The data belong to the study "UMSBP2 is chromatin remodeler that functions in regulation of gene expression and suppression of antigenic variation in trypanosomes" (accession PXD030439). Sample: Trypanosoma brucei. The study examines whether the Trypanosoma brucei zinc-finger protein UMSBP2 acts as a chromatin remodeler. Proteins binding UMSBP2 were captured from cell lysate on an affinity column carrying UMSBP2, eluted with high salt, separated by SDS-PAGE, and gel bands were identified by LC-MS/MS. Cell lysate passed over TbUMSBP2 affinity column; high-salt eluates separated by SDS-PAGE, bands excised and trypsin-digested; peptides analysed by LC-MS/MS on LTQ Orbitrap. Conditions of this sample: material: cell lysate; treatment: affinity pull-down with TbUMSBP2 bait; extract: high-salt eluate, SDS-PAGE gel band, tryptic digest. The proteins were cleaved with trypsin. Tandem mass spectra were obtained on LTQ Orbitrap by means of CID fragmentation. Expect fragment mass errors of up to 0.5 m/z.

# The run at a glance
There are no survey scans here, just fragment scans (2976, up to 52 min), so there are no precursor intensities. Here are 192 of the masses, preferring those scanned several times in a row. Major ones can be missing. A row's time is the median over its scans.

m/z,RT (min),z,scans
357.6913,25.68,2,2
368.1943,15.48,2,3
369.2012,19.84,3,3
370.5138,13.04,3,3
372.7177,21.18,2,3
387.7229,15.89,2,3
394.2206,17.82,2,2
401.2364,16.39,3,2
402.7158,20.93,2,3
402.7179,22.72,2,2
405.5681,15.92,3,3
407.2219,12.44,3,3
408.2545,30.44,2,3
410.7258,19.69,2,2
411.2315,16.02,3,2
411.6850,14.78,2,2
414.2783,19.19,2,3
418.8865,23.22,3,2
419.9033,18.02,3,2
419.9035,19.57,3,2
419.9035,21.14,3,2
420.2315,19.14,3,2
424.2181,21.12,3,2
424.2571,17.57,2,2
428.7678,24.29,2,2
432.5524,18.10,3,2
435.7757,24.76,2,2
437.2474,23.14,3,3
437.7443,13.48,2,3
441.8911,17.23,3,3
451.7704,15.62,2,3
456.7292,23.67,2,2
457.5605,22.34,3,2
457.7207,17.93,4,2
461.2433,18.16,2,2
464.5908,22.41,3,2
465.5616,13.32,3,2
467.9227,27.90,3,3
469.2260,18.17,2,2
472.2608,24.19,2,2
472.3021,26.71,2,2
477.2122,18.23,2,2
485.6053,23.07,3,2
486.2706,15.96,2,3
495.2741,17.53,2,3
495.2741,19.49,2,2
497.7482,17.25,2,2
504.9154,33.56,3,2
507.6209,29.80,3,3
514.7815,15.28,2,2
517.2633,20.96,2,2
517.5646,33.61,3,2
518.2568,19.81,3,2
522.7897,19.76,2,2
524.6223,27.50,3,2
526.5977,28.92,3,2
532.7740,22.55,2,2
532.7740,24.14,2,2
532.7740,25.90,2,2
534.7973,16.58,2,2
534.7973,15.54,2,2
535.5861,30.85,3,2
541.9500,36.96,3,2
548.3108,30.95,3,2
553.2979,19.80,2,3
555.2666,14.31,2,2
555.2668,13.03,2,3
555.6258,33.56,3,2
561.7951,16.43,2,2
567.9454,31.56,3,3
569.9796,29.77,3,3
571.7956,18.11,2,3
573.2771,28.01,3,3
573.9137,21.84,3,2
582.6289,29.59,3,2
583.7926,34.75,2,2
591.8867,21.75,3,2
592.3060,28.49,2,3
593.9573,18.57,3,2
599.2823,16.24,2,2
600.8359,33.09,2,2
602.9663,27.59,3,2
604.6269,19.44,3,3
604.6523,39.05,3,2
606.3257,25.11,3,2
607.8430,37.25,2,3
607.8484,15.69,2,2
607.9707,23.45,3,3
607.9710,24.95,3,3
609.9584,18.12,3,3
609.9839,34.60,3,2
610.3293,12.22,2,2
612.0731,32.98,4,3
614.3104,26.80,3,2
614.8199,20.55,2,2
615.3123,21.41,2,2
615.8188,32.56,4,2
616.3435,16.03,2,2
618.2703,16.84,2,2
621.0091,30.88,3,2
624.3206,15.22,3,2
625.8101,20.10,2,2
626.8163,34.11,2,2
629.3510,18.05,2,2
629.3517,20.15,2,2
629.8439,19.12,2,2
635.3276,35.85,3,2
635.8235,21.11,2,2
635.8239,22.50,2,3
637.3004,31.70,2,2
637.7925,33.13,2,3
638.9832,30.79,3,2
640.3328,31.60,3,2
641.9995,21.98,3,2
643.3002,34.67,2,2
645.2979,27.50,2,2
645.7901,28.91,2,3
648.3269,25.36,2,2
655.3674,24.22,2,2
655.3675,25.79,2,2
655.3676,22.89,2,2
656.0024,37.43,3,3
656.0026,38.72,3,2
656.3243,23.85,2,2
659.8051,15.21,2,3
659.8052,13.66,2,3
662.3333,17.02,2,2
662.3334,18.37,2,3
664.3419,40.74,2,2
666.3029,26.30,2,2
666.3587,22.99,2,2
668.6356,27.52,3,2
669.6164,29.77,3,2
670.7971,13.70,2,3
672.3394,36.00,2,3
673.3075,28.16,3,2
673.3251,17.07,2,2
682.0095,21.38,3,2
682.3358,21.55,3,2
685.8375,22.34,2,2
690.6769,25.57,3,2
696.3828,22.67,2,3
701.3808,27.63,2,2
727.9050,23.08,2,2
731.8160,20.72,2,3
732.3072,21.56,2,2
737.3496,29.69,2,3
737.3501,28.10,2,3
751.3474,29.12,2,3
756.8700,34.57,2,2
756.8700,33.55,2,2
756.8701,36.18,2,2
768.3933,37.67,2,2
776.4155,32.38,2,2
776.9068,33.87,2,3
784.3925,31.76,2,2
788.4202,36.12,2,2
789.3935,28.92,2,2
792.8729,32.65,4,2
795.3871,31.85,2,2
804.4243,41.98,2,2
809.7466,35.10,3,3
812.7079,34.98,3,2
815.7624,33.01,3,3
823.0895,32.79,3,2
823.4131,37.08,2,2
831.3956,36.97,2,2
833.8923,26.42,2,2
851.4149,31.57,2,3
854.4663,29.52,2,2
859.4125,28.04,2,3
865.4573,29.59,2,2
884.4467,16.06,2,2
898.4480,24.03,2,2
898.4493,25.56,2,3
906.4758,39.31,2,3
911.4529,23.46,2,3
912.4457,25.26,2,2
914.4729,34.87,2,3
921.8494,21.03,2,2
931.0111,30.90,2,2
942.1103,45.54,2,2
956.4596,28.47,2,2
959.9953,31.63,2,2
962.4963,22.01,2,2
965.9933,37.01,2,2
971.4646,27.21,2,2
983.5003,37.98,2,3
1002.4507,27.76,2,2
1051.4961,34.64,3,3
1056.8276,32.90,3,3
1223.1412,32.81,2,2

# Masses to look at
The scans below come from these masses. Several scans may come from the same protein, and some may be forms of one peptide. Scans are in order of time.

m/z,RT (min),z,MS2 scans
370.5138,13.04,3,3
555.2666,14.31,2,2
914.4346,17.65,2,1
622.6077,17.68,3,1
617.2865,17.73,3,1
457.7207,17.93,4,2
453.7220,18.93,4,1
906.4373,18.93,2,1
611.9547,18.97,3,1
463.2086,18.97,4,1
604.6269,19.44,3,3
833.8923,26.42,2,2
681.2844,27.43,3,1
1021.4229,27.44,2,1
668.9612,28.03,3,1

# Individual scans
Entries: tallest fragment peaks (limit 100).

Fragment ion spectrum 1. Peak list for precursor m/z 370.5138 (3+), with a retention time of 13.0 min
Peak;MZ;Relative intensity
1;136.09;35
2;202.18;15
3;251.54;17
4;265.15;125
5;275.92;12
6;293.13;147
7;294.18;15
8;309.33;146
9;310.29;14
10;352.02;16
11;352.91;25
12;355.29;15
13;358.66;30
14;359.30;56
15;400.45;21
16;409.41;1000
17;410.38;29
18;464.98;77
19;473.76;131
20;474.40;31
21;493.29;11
Likeliest peptide: YEAEDKAQR
Assignment confidence: confident
Assigned peaks: 309.33 y5 2+, 409.41 y7 2+, 473.76 y8 2+, 293.13 b2, 265.15 a2

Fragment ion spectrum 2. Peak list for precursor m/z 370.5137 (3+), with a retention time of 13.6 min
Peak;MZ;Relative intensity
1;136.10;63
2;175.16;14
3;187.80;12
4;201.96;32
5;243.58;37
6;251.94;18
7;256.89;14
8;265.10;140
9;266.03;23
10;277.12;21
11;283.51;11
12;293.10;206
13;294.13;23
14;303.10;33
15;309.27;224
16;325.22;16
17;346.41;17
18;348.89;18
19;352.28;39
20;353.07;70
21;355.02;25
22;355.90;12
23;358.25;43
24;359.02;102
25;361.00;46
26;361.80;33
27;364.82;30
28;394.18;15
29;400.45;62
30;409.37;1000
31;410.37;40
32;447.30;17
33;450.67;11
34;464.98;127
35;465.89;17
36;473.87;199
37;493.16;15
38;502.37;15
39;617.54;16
The same precursor as scan 1. The peaks in common include that scan's b2, y5 2+, y7 2+ and y8 2+.
Likeliest peptide: YEAEDKAQR
Assignment confidence: confident
Assigned peaks: 303.10 y2, 309.27 y5 2+, 409.37 y7 2+, 473.87 y8 2+, 293.10 b2, 464.98 y8-H2O 2+, 265.10 a2

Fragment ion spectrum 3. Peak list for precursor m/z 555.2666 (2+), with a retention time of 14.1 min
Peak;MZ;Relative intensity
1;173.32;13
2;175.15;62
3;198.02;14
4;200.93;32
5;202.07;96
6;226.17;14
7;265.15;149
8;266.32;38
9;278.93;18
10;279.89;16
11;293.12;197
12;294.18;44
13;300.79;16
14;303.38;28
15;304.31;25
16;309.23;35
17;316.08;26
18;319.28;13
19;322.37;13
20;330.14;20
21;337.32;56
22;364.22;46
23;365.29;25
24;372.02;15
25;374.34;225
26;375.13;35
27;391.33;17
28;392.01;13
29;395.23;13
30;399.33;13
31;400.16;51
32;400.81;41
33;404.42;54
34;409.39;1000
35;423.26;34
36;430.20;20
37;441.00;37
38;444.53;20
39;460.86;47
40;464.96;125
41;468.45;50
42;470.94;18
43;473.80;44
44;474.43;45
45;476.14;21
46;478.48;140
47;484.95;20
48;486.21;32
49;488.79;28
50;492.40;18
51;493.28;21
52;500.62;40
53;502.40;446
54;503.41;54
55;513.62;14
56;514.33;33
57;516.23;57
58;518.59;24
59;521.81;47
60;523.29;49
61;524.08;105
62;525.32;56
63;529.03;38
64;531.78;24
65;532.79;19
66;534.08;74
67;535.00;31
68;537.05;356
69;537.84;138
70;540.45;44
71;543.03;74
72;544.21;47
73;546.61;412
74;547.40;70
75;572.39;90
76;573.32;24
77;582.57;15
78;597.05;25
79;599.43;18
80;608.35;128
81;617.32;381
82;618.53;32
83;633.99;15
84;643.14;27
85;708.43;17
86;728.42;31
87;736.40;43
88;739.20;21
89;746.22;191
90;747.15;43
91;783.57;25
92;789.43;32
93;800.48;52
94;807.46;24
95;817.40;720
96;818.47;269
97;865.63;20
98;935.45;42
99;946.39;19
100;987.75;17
Same neutral mass as scan 2, in a different charge state and at about the same time. Shared peaks include scan 2's b2, y2 and y7 2+.
Likeliest peptide: YEAEDKAQR
Assignment confidence: confident
Assigned peaks: 175.15 y1, 303.38 y2, 374.34 y3, 502.40 y4, 617.32 y5, 746.22 y6, 817.40 y7, 409.39 y7 2+, 293.12 b2, 364.22 b3, 493.28 b4, 608.35 b5, 736.40 b6, 807.46 b7, 935.45 b8, 728.42 y6-H2O, 800.48 y7-NH3, 464.96 y8-H2O 2+, 789.43 b7-H2O, 265.15 a2, 546.61 prec-H2O 2+, 503.41 y4 isotope, 747.15 y6 isotope, 818.47 y7 isotope

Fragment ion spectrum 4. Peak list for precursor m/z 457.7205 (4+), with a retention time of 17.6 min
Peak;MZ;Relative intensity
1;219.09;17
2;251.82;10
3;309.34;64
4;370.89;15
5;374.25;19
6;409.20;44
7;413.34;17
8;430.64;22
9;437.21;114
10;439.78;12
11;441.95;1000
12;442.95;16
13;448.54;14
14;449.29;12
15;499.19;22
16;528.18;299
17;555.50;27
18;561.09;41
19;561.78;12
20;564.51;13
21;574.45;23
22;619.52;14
Likeliest peptide: M[+15.9949]VSDAAKYEAEDKAQR
Assignment confidence: confident
Assigned peaks: 309.34 y5 2+, 409.20 y7 2+, 555.50 y9 2+, 437.21 y11 3+, 499.19 y13 3+, 528.18 y14 3+, 561.09 y15 3+, 441.95 b8 2+

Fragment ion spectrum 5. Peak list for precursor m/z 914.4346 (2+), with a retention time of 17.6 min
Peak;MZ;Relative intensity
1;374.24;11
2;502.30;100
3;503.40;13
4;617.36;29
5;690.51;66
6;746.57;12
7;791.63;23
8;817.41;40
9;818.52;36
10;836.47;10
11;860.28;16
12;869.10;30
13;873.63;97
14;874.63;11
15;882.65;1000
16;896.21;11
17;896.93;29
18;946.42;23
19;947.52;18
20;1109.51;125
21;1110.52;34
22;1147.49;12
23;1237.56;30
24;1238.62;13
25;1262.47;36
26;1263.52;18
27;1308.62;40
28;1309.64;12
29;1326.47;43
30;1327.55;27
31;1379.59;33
Relative to scan 3, this peptide measures about 718.34 Da heavier. The peaks in common include that scan's y3, y4, y5 and y7. Moved by the same mass: scan 3's b5 to 1326.47 (b12 here).
Likeliest peptide: M[+15.9949]VSDAAKYEAEDKAQR
Assignment confidence: confident
Assigned peaks: 374.24 y3, 502.30 y4, 617.36 y5, 817.41 y7, 946.42 y8, 1109.51 y9, 1237.56 y10, 1308.62 y11, 1379.59 y12, 690.51 y12 2+, 791.63 y14 2+, 1326.47 b12, 503.40 y4 isotope, 947.52 y8 isotope, 1110.52 y9 isotope, 1238.62 y10 isotope, 1327.55 b12 isotope

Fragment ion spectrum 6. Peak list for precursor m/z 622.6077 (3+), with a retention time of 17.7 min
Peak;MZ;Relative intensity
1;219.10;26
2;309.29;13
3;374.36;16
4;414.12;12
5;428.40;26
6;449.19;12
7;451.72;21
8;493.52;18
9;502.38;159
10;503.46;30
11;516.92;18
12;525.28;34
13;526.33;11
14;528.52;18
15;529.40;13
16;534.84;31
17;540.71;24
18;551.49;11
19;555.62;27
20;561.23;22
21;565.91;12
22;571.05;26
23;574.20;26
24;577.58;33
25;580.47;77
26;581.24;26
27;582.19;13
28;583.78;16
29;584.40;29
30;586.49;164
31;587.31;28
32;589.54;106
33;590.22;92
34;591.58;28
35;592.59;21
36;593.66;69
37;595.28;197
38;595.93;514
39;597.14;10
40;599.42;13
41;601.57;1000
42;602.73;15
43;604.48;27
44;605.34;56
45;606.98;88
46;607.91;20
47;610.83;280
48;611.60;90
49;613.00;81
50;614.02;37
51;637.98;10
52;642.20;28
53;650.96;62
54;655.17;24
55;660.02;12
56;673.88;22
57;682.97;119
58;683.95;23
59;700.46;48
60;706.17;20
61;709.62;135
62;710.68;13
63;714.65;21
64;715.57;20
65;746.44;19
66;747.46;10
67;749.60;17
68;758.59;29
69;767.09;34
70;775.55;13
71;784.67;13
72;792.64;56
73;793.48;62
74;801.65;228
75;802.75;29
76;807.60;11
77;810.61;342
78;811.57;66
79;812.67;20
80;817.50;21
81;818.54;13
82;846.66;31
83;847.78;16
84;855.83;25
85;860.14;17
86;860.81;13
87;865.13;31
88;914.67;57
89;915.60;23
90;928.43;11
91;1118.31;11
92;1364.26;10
Likeliest peptide: no peptide assigned

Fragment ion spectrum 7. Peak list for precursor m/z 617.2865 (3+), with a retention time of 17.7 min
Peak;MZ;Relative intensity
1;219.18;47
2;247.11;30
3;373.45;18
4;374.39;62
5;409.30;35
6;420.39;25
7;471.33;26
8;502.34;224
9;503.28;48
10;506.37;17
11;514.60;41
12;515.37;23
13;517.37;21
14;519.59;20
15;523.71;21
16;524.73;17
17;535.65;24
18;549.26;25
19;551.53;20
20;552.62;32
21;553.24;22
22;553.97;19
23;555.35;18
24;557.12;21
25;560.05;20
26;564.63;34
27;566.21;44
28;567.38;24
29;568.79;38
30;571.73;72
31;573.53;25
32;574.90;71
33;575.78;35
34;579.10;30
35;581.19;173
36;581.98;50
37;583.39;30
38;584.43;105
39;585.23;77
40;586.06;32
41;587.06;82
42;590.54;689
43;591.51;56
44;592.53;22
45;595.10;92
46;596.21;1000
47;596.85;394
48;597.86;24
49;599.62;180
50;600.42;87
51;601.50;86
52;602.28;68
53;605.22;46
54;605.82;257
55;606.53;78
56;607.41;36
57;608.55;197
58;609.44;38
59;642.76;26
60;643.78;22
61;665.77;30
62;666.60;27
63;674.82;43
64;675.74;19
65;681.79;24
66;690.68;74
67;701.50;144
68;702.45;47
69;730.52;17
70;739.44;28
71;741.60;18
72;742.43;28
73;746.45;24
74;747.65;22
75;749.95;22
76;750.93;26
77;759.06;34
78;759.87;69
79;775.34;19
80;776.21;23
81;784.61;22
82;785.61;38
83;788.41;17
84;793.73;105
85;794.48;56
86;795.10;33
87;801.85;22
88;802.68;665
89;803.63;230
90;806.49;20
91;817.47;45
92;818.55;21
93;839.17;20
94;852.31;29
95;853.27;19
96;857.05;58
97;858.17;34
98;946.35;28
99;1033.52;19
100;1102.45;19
Compared with scan 5, this peptide measures about 21.98 Da heavier. Recurring here: that scan's y4 and y7. Moved by the same mass, divided by the ion's charge: scan 5's y14 2+ to 802.68.
Likeliest peptide: M[+15.9949]VSDAAKYEAEDKAQR with a sodium ion in place of a proton (+21.982 Da); the site is not settled
Assignment confidence: fairly confident
Assigned peaks: 502.34 y4, 746.45 y6, 817.47 y7, 802.68 y14 2+, 247.11 b2, 1033.52 b9, 595.10 b6-H2O, 793.73 y14-H2O 2+ or y14-NH3 2+, 503.28 y4 isotope, 818.55 y7 isotope

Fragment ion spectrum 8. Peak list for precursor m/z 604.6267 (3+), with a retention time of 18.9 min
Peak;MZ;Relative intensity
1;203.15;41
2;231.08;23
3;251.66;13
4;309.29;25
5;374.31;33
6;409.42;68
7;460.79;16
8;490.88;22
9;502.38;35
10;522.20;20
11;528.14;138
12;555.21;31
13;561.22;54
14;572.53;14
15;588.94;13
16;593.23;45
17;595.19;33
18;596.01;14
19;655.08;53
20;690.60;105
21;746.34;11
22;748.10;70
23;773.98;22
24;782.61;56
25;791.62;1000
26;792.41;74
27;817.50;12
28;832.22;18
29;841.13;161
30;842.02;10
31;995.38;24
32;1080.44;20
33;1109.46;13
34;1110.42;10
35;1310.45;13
Relative to scan 4, this peptide measures about 15.99 Da lighter. Shared peaks include scan 4's y5 2+, y7 2+, y14 3+ and y15 3+.
Likeliest peptide: MVSDAAKYEAEDKAQR
Assignment confidence: confident
Assigned peaks: 374.31 y3, 502.38 y4, 309.29 y5 2+, 409.42 y7 2+, 1109.46 y9, 655.08 y11 2+, 690.60 y12 2+, 748.10 y13 2+, 791.62 y14 2+, 528.14 y14 3+, 841.13 y15 2+, 561.22 y15 3+, 231.08 b2, 995.38 b9, 782.61 y14-H2O 2+, 203.15 a2, 1110.42 y9 isotope

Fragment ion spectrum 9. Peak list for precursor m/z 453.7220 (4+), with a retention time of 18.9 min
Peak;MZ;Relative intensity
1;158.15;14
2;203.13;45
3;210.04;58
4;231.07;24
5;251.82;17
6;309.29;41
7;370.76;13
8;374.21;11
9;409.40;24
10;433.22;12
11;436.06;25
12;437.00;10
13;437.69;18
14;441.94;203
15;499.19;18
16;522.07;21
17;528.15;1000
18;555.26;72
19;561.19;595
The same neutral mass as scan 8, in a different charge state and at about the same time. The peaks in common include scan 8's b2, y5 2+, y7 2+, y14 3+ and y15 3+.
Likeliest peptide: MVSDAAKYEAEDKAQR
Assignment confidence: confident
Assigned peaks: 309.29 y5 2+, 409.40 y7 2+, 528.15 y14 3+, 561.19 y15 3+, 231.07 b2, 203.13 a2

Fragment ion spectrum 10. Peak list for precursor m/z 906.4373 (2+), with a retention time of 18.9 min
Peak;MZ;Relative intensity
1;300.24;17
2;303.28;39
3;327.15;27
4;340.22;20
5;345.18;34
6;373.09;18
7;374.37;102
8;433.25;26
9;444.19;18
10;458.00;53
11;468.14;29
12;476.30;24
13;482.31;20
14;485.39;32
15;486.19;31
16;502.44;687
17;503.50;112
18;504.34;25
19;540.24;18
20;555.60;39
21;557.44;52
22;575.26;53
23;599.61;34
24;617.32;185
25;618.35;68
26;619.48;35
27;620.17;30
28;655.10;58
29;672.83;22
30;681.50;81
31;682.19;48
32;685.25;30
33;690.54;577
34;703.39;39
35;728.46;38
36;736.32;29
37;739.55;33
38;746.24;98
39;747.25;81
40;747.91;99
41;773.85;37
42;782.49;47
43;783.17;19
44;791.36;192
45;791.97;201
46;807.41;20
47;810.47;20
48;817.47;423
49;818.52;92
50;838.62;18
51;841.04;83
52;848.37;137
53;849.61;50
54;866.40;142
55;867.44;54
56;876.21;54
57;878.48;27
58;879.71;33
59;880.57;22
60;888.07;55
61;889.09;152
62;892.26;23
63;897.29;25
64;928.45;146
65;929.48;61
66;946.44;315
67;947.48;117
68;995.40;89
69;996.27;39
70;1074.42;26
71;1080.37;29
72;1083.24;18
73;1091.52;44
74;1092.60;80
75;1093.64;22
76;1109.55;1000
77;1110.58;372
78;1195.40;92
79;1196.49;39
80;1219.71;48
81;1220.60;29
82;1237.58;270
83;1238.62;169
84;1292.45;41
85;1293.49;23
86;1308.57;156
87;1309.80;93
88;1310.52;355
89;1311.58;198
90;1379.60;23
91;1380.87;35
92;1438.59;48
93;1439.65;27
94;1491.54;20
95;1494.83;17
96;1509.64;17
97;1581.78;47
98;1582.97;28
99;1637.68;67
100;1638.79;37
Same neutral mass as scan 8, in a different charge state and at about the same time. Recurring here: that scan's b9, y3, y4, y9, y12 2+, y13 2+, y14 2+ and y15 2+.
Likeliest peptide: MVSDAAKYEAEDKAQR
Assignment confidence: confident
Assigned peaks: 303.28 y2, 374.37 y3, 502.44 y4, 617.32 y5, 746.24 y6, 817.47 y7, 946.44 y8, 1109.55 y9, 1237.58 y10, 1308.57 y11, 1379.60 y12, 690.54 y12 2+, 747.91 y13 2+, 1581.78 y14, 791.36 y14 2+, 841.04 y15 2+, 433.25 b4, 575.26 b6, 703.39 b7, 866.40 b8, 995.40 b9, 1195.40 b11, 1310.52 b12, 1438.59 b13, 1509.64 b14, 1637.68 b15, 928.45 y8-H2O, 1091.52 y9-H2O, 681.50 y12-H2O 2+, 685.25 b7-H2O, 848.37 b8-H2O, 1292.45 b12-H2O, 476.30 a5, 503.50 y4 isotope, 618.35 y5 isotope, 818.52 y7 isotope, 867.44 b8 isotope, 947.48 y8 isotope, 996.27 b9 isotope, 1110.58 y9 isotope, 1196.49 b11 isotope, 1238.62 y10 isotope, 1311.58 b12 isotope, 1439.65 b13 isotope, 1582.97 y14 isotope, 1638.79 b15 isotope

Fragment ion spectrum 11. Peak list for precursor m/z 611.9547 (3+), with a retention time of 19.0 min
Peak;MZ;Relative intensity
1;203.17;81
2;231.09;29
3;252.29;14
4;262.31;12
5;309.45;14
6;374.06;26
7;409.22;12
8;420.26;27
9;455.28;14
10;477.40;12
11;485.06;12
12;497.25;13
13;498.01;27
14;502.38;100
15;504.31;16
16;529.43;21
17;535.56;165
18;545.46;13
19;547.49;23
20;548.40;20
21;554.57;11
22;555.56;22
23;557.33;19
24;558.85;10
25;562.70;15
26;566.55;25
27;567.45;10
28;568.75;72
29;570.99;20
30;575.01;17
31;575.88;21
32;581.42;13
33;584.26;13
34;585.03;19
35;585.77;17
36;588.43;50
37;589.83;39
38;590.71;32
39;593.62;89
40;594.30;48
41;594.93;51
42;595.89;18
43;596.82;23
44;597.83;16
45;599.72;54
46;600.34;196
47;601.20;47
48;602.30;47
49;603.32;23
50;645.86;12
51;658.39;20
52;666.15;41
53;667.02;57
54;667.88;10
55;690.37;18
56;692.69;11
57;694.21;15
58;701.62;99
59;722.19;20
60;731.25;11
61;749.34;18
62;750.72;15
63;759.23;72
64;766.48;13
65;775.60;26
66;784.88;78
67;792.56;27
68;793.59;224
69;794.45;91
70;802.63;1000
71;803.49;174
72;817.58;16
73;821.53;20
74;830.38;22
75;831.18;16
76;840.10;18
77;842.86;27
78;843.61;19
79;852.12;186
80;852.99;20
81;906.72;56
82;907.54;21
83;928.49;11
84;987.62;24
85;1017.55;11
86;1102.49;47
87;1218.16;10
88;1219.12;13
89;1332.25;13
Compared with scan 7, this peptide measures about 16.00 Da lighter. The peaks in common include that scan's y4 and y14 2+. Moved by the same mass: scan 7's b2 to 231.09.
Likeliest peptide: MVSDAAKYEAEDKAQR, carrying a sodium ion in place of a proton (+21.982 Da) at an undetermined site
Assignment confidence: fairly confident
Assigned peaks: 502.38 y4, 566.55 y9 2+, 666.15 y11 2+, 701.62 y12 2+, 802.63 y14 2+, 852.12 y15 2+, 231.09 b2, 667.02 b12 2+, 830.38 b15 2+, 793.59 y14-H2O 2+, 203.17 a2, 535.56 y14 3+ or b10-H2O 2+, 600.34 y5-NH3 or b11-H2O 2+

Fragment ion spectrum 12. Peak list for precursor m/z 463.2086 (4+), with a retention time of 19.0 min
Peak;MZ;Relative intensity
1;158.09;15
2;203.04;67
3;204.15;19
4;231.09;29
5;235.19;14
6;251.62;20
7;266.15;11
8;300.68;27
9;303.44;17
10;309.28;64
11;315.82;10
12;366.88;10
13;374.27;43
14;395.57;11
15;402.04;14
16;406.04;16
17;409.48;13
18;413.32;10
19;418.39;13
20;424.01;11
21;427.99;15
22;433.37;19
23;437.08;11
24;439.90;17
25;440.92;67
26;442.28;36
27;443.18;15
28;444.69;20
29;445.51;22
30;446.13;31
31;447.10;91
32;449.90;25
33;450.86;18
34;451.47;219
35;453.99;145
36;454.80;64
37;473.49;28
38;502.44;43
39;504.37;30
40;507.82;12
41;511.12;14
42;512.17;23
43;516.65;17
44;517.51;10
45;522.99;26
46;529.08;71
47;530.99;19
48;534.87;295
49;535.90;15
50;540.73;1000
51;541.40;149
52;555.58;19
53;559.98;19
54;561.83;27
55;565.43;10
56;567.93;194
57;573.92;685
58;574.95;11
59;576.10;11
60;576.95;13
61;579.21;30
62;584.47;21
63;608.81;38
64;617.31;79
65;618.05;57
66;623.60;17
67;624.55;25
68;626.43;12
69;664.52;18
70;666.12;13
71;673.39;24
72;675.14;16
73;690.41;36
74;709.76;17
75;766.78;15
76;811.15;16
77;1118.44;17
Likeliest peptide: unidentified

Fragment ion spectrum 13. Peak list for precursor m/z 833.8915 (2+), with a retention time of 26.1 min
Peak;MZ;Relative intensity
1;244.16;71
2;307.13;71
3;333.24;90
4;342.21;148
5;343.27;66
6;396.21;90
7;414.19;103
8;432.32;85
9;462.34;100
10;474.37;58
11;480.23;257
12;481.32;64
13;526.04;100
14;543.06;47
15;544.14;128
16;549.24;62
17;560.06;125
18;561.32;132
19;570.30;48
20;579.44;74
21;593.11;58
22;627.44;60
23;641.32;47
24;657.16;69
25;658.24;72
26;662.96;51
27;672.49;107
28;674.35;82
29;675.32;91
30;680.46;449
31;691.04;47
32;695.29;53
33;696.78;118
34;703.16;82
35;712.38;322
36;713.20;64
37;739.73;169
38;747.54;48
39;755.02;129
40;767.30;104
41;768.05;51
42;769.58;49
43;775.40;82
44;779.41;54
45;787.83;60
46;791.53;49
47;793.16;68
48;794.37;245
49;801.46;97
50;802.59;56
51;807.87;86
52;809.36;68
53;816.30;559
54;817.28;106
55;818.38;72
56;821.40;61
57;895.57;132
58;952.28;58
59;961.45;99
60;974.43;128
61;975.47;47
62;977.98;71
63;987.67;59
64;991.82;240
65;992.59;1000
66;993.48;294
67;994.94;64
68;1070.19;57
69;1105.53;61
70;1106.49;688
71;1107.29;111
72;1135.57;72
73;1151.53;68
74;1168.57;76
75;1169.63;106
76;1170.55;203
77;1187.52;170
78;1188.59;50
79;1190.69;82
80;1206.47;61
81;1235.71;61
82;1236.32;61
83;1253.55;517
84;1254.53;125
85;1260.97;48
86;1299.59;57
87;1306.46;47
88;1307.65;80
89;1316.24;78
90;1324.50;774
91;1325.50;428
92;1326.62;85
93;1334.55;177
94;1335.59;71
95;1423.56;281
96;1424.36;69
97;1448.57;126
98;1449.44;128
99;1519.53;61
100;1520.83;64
Likeliest peptide: no peptide assigned

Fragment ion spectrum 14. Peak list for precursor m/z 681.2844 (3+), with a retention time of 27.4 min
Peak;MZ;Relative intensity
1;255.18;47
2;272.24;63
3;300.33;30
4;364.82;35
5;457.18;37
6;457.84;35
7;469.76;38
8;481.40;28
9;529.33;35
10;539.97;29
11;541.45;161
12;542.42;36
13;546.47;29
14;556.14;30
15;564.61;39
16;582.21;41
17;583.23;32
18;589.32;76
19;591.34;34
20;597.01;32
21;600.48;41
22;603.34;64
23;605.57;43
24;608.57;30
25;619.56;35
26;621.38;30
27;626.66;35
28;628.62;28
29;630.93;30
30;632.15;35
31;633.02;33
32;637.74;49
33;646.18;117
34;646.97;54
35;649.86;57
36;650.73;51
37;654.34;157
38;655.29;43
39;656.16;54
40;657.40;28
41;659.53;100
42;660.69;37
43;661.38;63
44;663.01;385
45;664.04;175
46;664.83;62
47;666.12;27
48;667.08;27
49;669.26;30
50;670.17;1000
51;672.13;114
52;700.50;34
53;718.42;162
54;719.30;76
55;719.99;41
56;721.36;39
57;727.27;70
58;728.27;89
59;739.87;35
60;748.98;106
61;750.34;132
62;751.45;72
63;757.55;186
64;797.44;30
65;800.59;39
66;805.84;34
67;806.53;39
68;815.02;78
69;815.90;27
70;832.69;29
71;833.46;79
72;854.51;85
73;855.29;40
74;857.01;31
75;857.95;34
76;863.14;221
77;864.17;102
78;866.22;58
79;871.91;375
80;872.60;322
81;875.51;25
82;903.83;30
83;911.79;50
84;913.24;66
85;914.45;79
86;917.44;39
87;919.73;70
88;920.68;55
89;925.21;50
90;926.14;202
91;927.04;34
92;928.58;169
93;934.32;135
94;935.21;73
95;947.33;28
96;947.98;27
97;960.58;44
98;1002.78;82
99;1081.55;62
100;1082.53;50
Likeliest peptide: WLNDNQEASLDEYNHR with a calcium ion in place of two protons (+37.947 Da); the site is not settled
Assignment confidence: fairly confident
Assigned peaks: 589.32 y4, 718.42 y5, 833.46 y6, 757.55 y12 2+, 871.91 y14 2+, 928.58 y15 2+, 529.33 b4, 663.01 b11 2+, 934.32 b15 2+, 719.30 y5 isotope

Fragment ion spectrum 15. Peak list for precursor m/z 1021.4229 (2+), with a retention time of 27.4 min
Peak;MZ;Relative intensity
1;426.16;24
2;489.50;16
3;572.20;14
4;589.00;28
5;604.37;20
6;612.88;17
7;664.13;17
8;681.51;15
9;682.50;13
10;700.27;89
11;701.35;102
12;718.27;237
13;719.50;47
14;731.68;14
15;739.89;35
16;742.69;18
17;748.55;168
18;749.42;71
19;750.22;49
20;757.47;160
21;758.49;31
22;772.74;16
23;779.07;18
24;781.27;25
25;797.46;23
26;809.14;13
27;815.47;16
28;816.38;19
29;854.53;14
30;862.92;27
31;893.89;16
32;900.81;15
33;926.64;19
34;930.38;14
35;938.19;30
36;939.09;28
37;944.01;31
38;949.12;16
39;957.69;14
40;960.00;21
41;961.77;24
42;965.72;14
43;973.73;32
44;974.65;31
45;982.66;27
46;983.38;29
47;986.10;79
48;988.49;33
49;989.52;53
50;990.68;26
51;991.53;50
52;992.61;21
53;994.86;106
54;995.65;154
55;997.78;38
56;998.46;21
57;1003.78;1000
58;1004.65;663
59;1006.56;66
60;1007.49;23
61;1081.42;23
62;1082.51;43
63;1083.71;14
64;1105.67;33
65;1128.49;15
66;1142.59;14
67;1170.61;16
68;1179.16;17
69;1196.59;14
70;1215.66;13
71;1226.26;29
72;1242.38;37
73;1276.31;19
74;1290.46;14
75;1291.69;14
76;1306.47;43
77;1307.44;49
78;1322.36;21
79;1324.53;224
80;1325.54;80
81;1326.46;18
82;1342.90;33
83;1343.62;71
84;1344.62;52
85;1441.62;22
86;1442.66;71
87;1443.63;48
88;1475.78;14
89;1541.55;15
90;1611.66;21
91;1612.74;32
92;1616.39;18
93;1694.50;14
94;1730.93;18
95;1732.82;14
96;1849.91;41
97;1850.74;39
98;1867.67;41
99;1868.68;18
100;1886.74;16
Likeliest peptide: WLNDNQEASLDEYNHR with a calcium ion in place of two protons (+37.947 Da); the site is not settled
Assignment confidence: fairly confident
Assigned peaks: 426.16 y3, 718.27 y5, 938.19 b7, 1324.53 b11, 1867.67 b15, 700.27 y5-H2O, 701.35 y5-NH3, 1343.62 y11-H2O, 1611.66 y13-NH3, 991.53 b8-H2O, 1306.47 b11-H2O, 1307.44 b11-NH3, 781.27 a6, 992.61 b8-H2O isotope, 1325.54 b11 isotope, 1868.68 b15 isotope

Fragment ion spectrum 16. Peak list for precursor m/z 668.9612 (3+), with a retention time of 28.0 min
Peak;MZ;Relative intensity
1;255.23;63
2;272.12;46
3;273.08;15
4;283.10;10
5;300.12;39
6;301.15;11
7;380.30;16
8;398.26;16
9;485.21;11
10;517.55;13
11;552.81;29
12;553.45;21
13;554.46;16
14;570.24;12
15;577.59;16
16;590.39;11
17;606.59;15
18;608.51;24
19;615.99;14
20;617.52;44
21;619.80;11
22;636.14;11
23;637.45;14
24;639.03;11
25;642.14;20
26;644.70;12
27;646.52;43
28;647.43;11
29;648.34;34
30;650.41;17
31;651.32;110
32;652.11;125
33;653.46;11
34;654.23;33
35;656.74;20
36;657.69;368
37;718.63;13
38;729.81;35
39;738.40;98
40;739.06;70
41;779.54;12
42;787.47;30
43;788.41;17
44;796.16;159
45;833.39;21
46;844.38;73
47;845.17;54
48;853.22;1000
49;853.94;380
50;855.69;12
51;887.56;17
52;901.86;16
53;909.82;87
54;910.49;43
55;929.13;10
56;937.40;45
Against scan 14, the neutral mass is about 36.97 Da lighter. Shared peaks include that scan's y6. Moved by the same mass, divided by the ion's charge: that scan's y14 2+ to 853.22, y15 2+ to 909.82.
Likeliest peptide: WLN[+0.9840]DNQEASLDEYNHR
Assignment confidence: leaning
Other candidates: WLNDN[+0.9840]QEASLDEYNHR - doubtful; WLNDNQ[+0.9840]EASLDEYNHR - doubtful
Localization is not certain.
Assigned peaks (top candidate): 833.39 y6, 552.81 y9 2+, 617.52 y10 2+, 738.40 y12 2+, 796.16 y13 2+, 853.22 y14 2+, 909.82 y15 2+, 300.12 b2, 844.38 y14-H2O 2+, 272.12 a2

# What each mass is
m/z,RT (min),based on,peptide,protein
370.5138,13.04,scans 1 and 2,YEAEDKAQR,a variant or close relative of Heat shock 70 kDa protein 4 (P11145)
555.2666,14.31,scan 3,YEAEDKAQR,a variant or close relative of Heat shock 70 kDa protein 4 (P11145)
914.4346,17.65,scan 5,M[+15.9949]VSDAAKYEAEDKAQR,a variant or close relative of Heat shock 70 kDa protein 4 (P11145)
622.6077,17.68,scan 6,unlabelled,-
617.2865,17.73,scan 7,"M[+15.9949]VSDAAKYEAEDKAQR plus a sodium ion in place of a proton (+21.982 Da), site not determined",a variant or close relative of Heat shock 70 kDa protein 4 (P11145)
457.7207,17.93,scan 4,M[+15.9949]VSDAAKYEAEDKAQR,a variant or close relative of Heat shock 70 kDa protein 4 (P11145)
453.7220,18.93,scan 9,MVSDAAKYEAEDKAQR,a variant or close relative of Heat shock 70 kDa protein 4 (P11145)
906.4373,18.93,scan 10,MVSDAAKYEAEDKAQR,a variant or close relative of Heat shock 70 kDa protein 4 (P11145)
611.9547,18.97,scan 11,MVSDAAKYEAEDKAQR + a sodium ion in place of a proton (+21.982 Da) (site open),a variant or close relative of Heat shock 70 kDa protein 4 (P11145)
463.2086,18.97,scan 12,unlabelled,-
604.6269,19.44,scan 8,MVSDAAKYEAEDKAQR,a variant or close relative of Heat shock 70 kDa protein 4 (P11145)
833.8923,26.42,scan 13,unlabelled,-
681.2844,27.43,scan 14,"WLNDNQEASLDEYNHR, carrying a calcium ion in place of two protons (+37.947 Da) at an undetermined site",a variant or close relative of Heat shock 70 kDa protein 4 (P11145)
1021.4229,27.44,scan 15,"WLNDNQEASLDEYNHR and a calcium ion in place of two protons (+37.947 Da), position not fixed by the fragments",a variant or close relative of Heat shock 70 kDa protein 4 (P11145)
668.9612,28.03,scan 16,WLN[+0.9840]DNQEASLDEYNHR (site uncertain),a variant or close relative of Heat shock 70 kDa protein 4 (P11145)

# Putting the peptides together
- Scans 1, 2, 3, 4, 5, 7, 8, 9, 10, 11, 14, 15 and 16: 3 peptides of Heat shock 70 kDa protein 4 (P11145) or of its close relatives.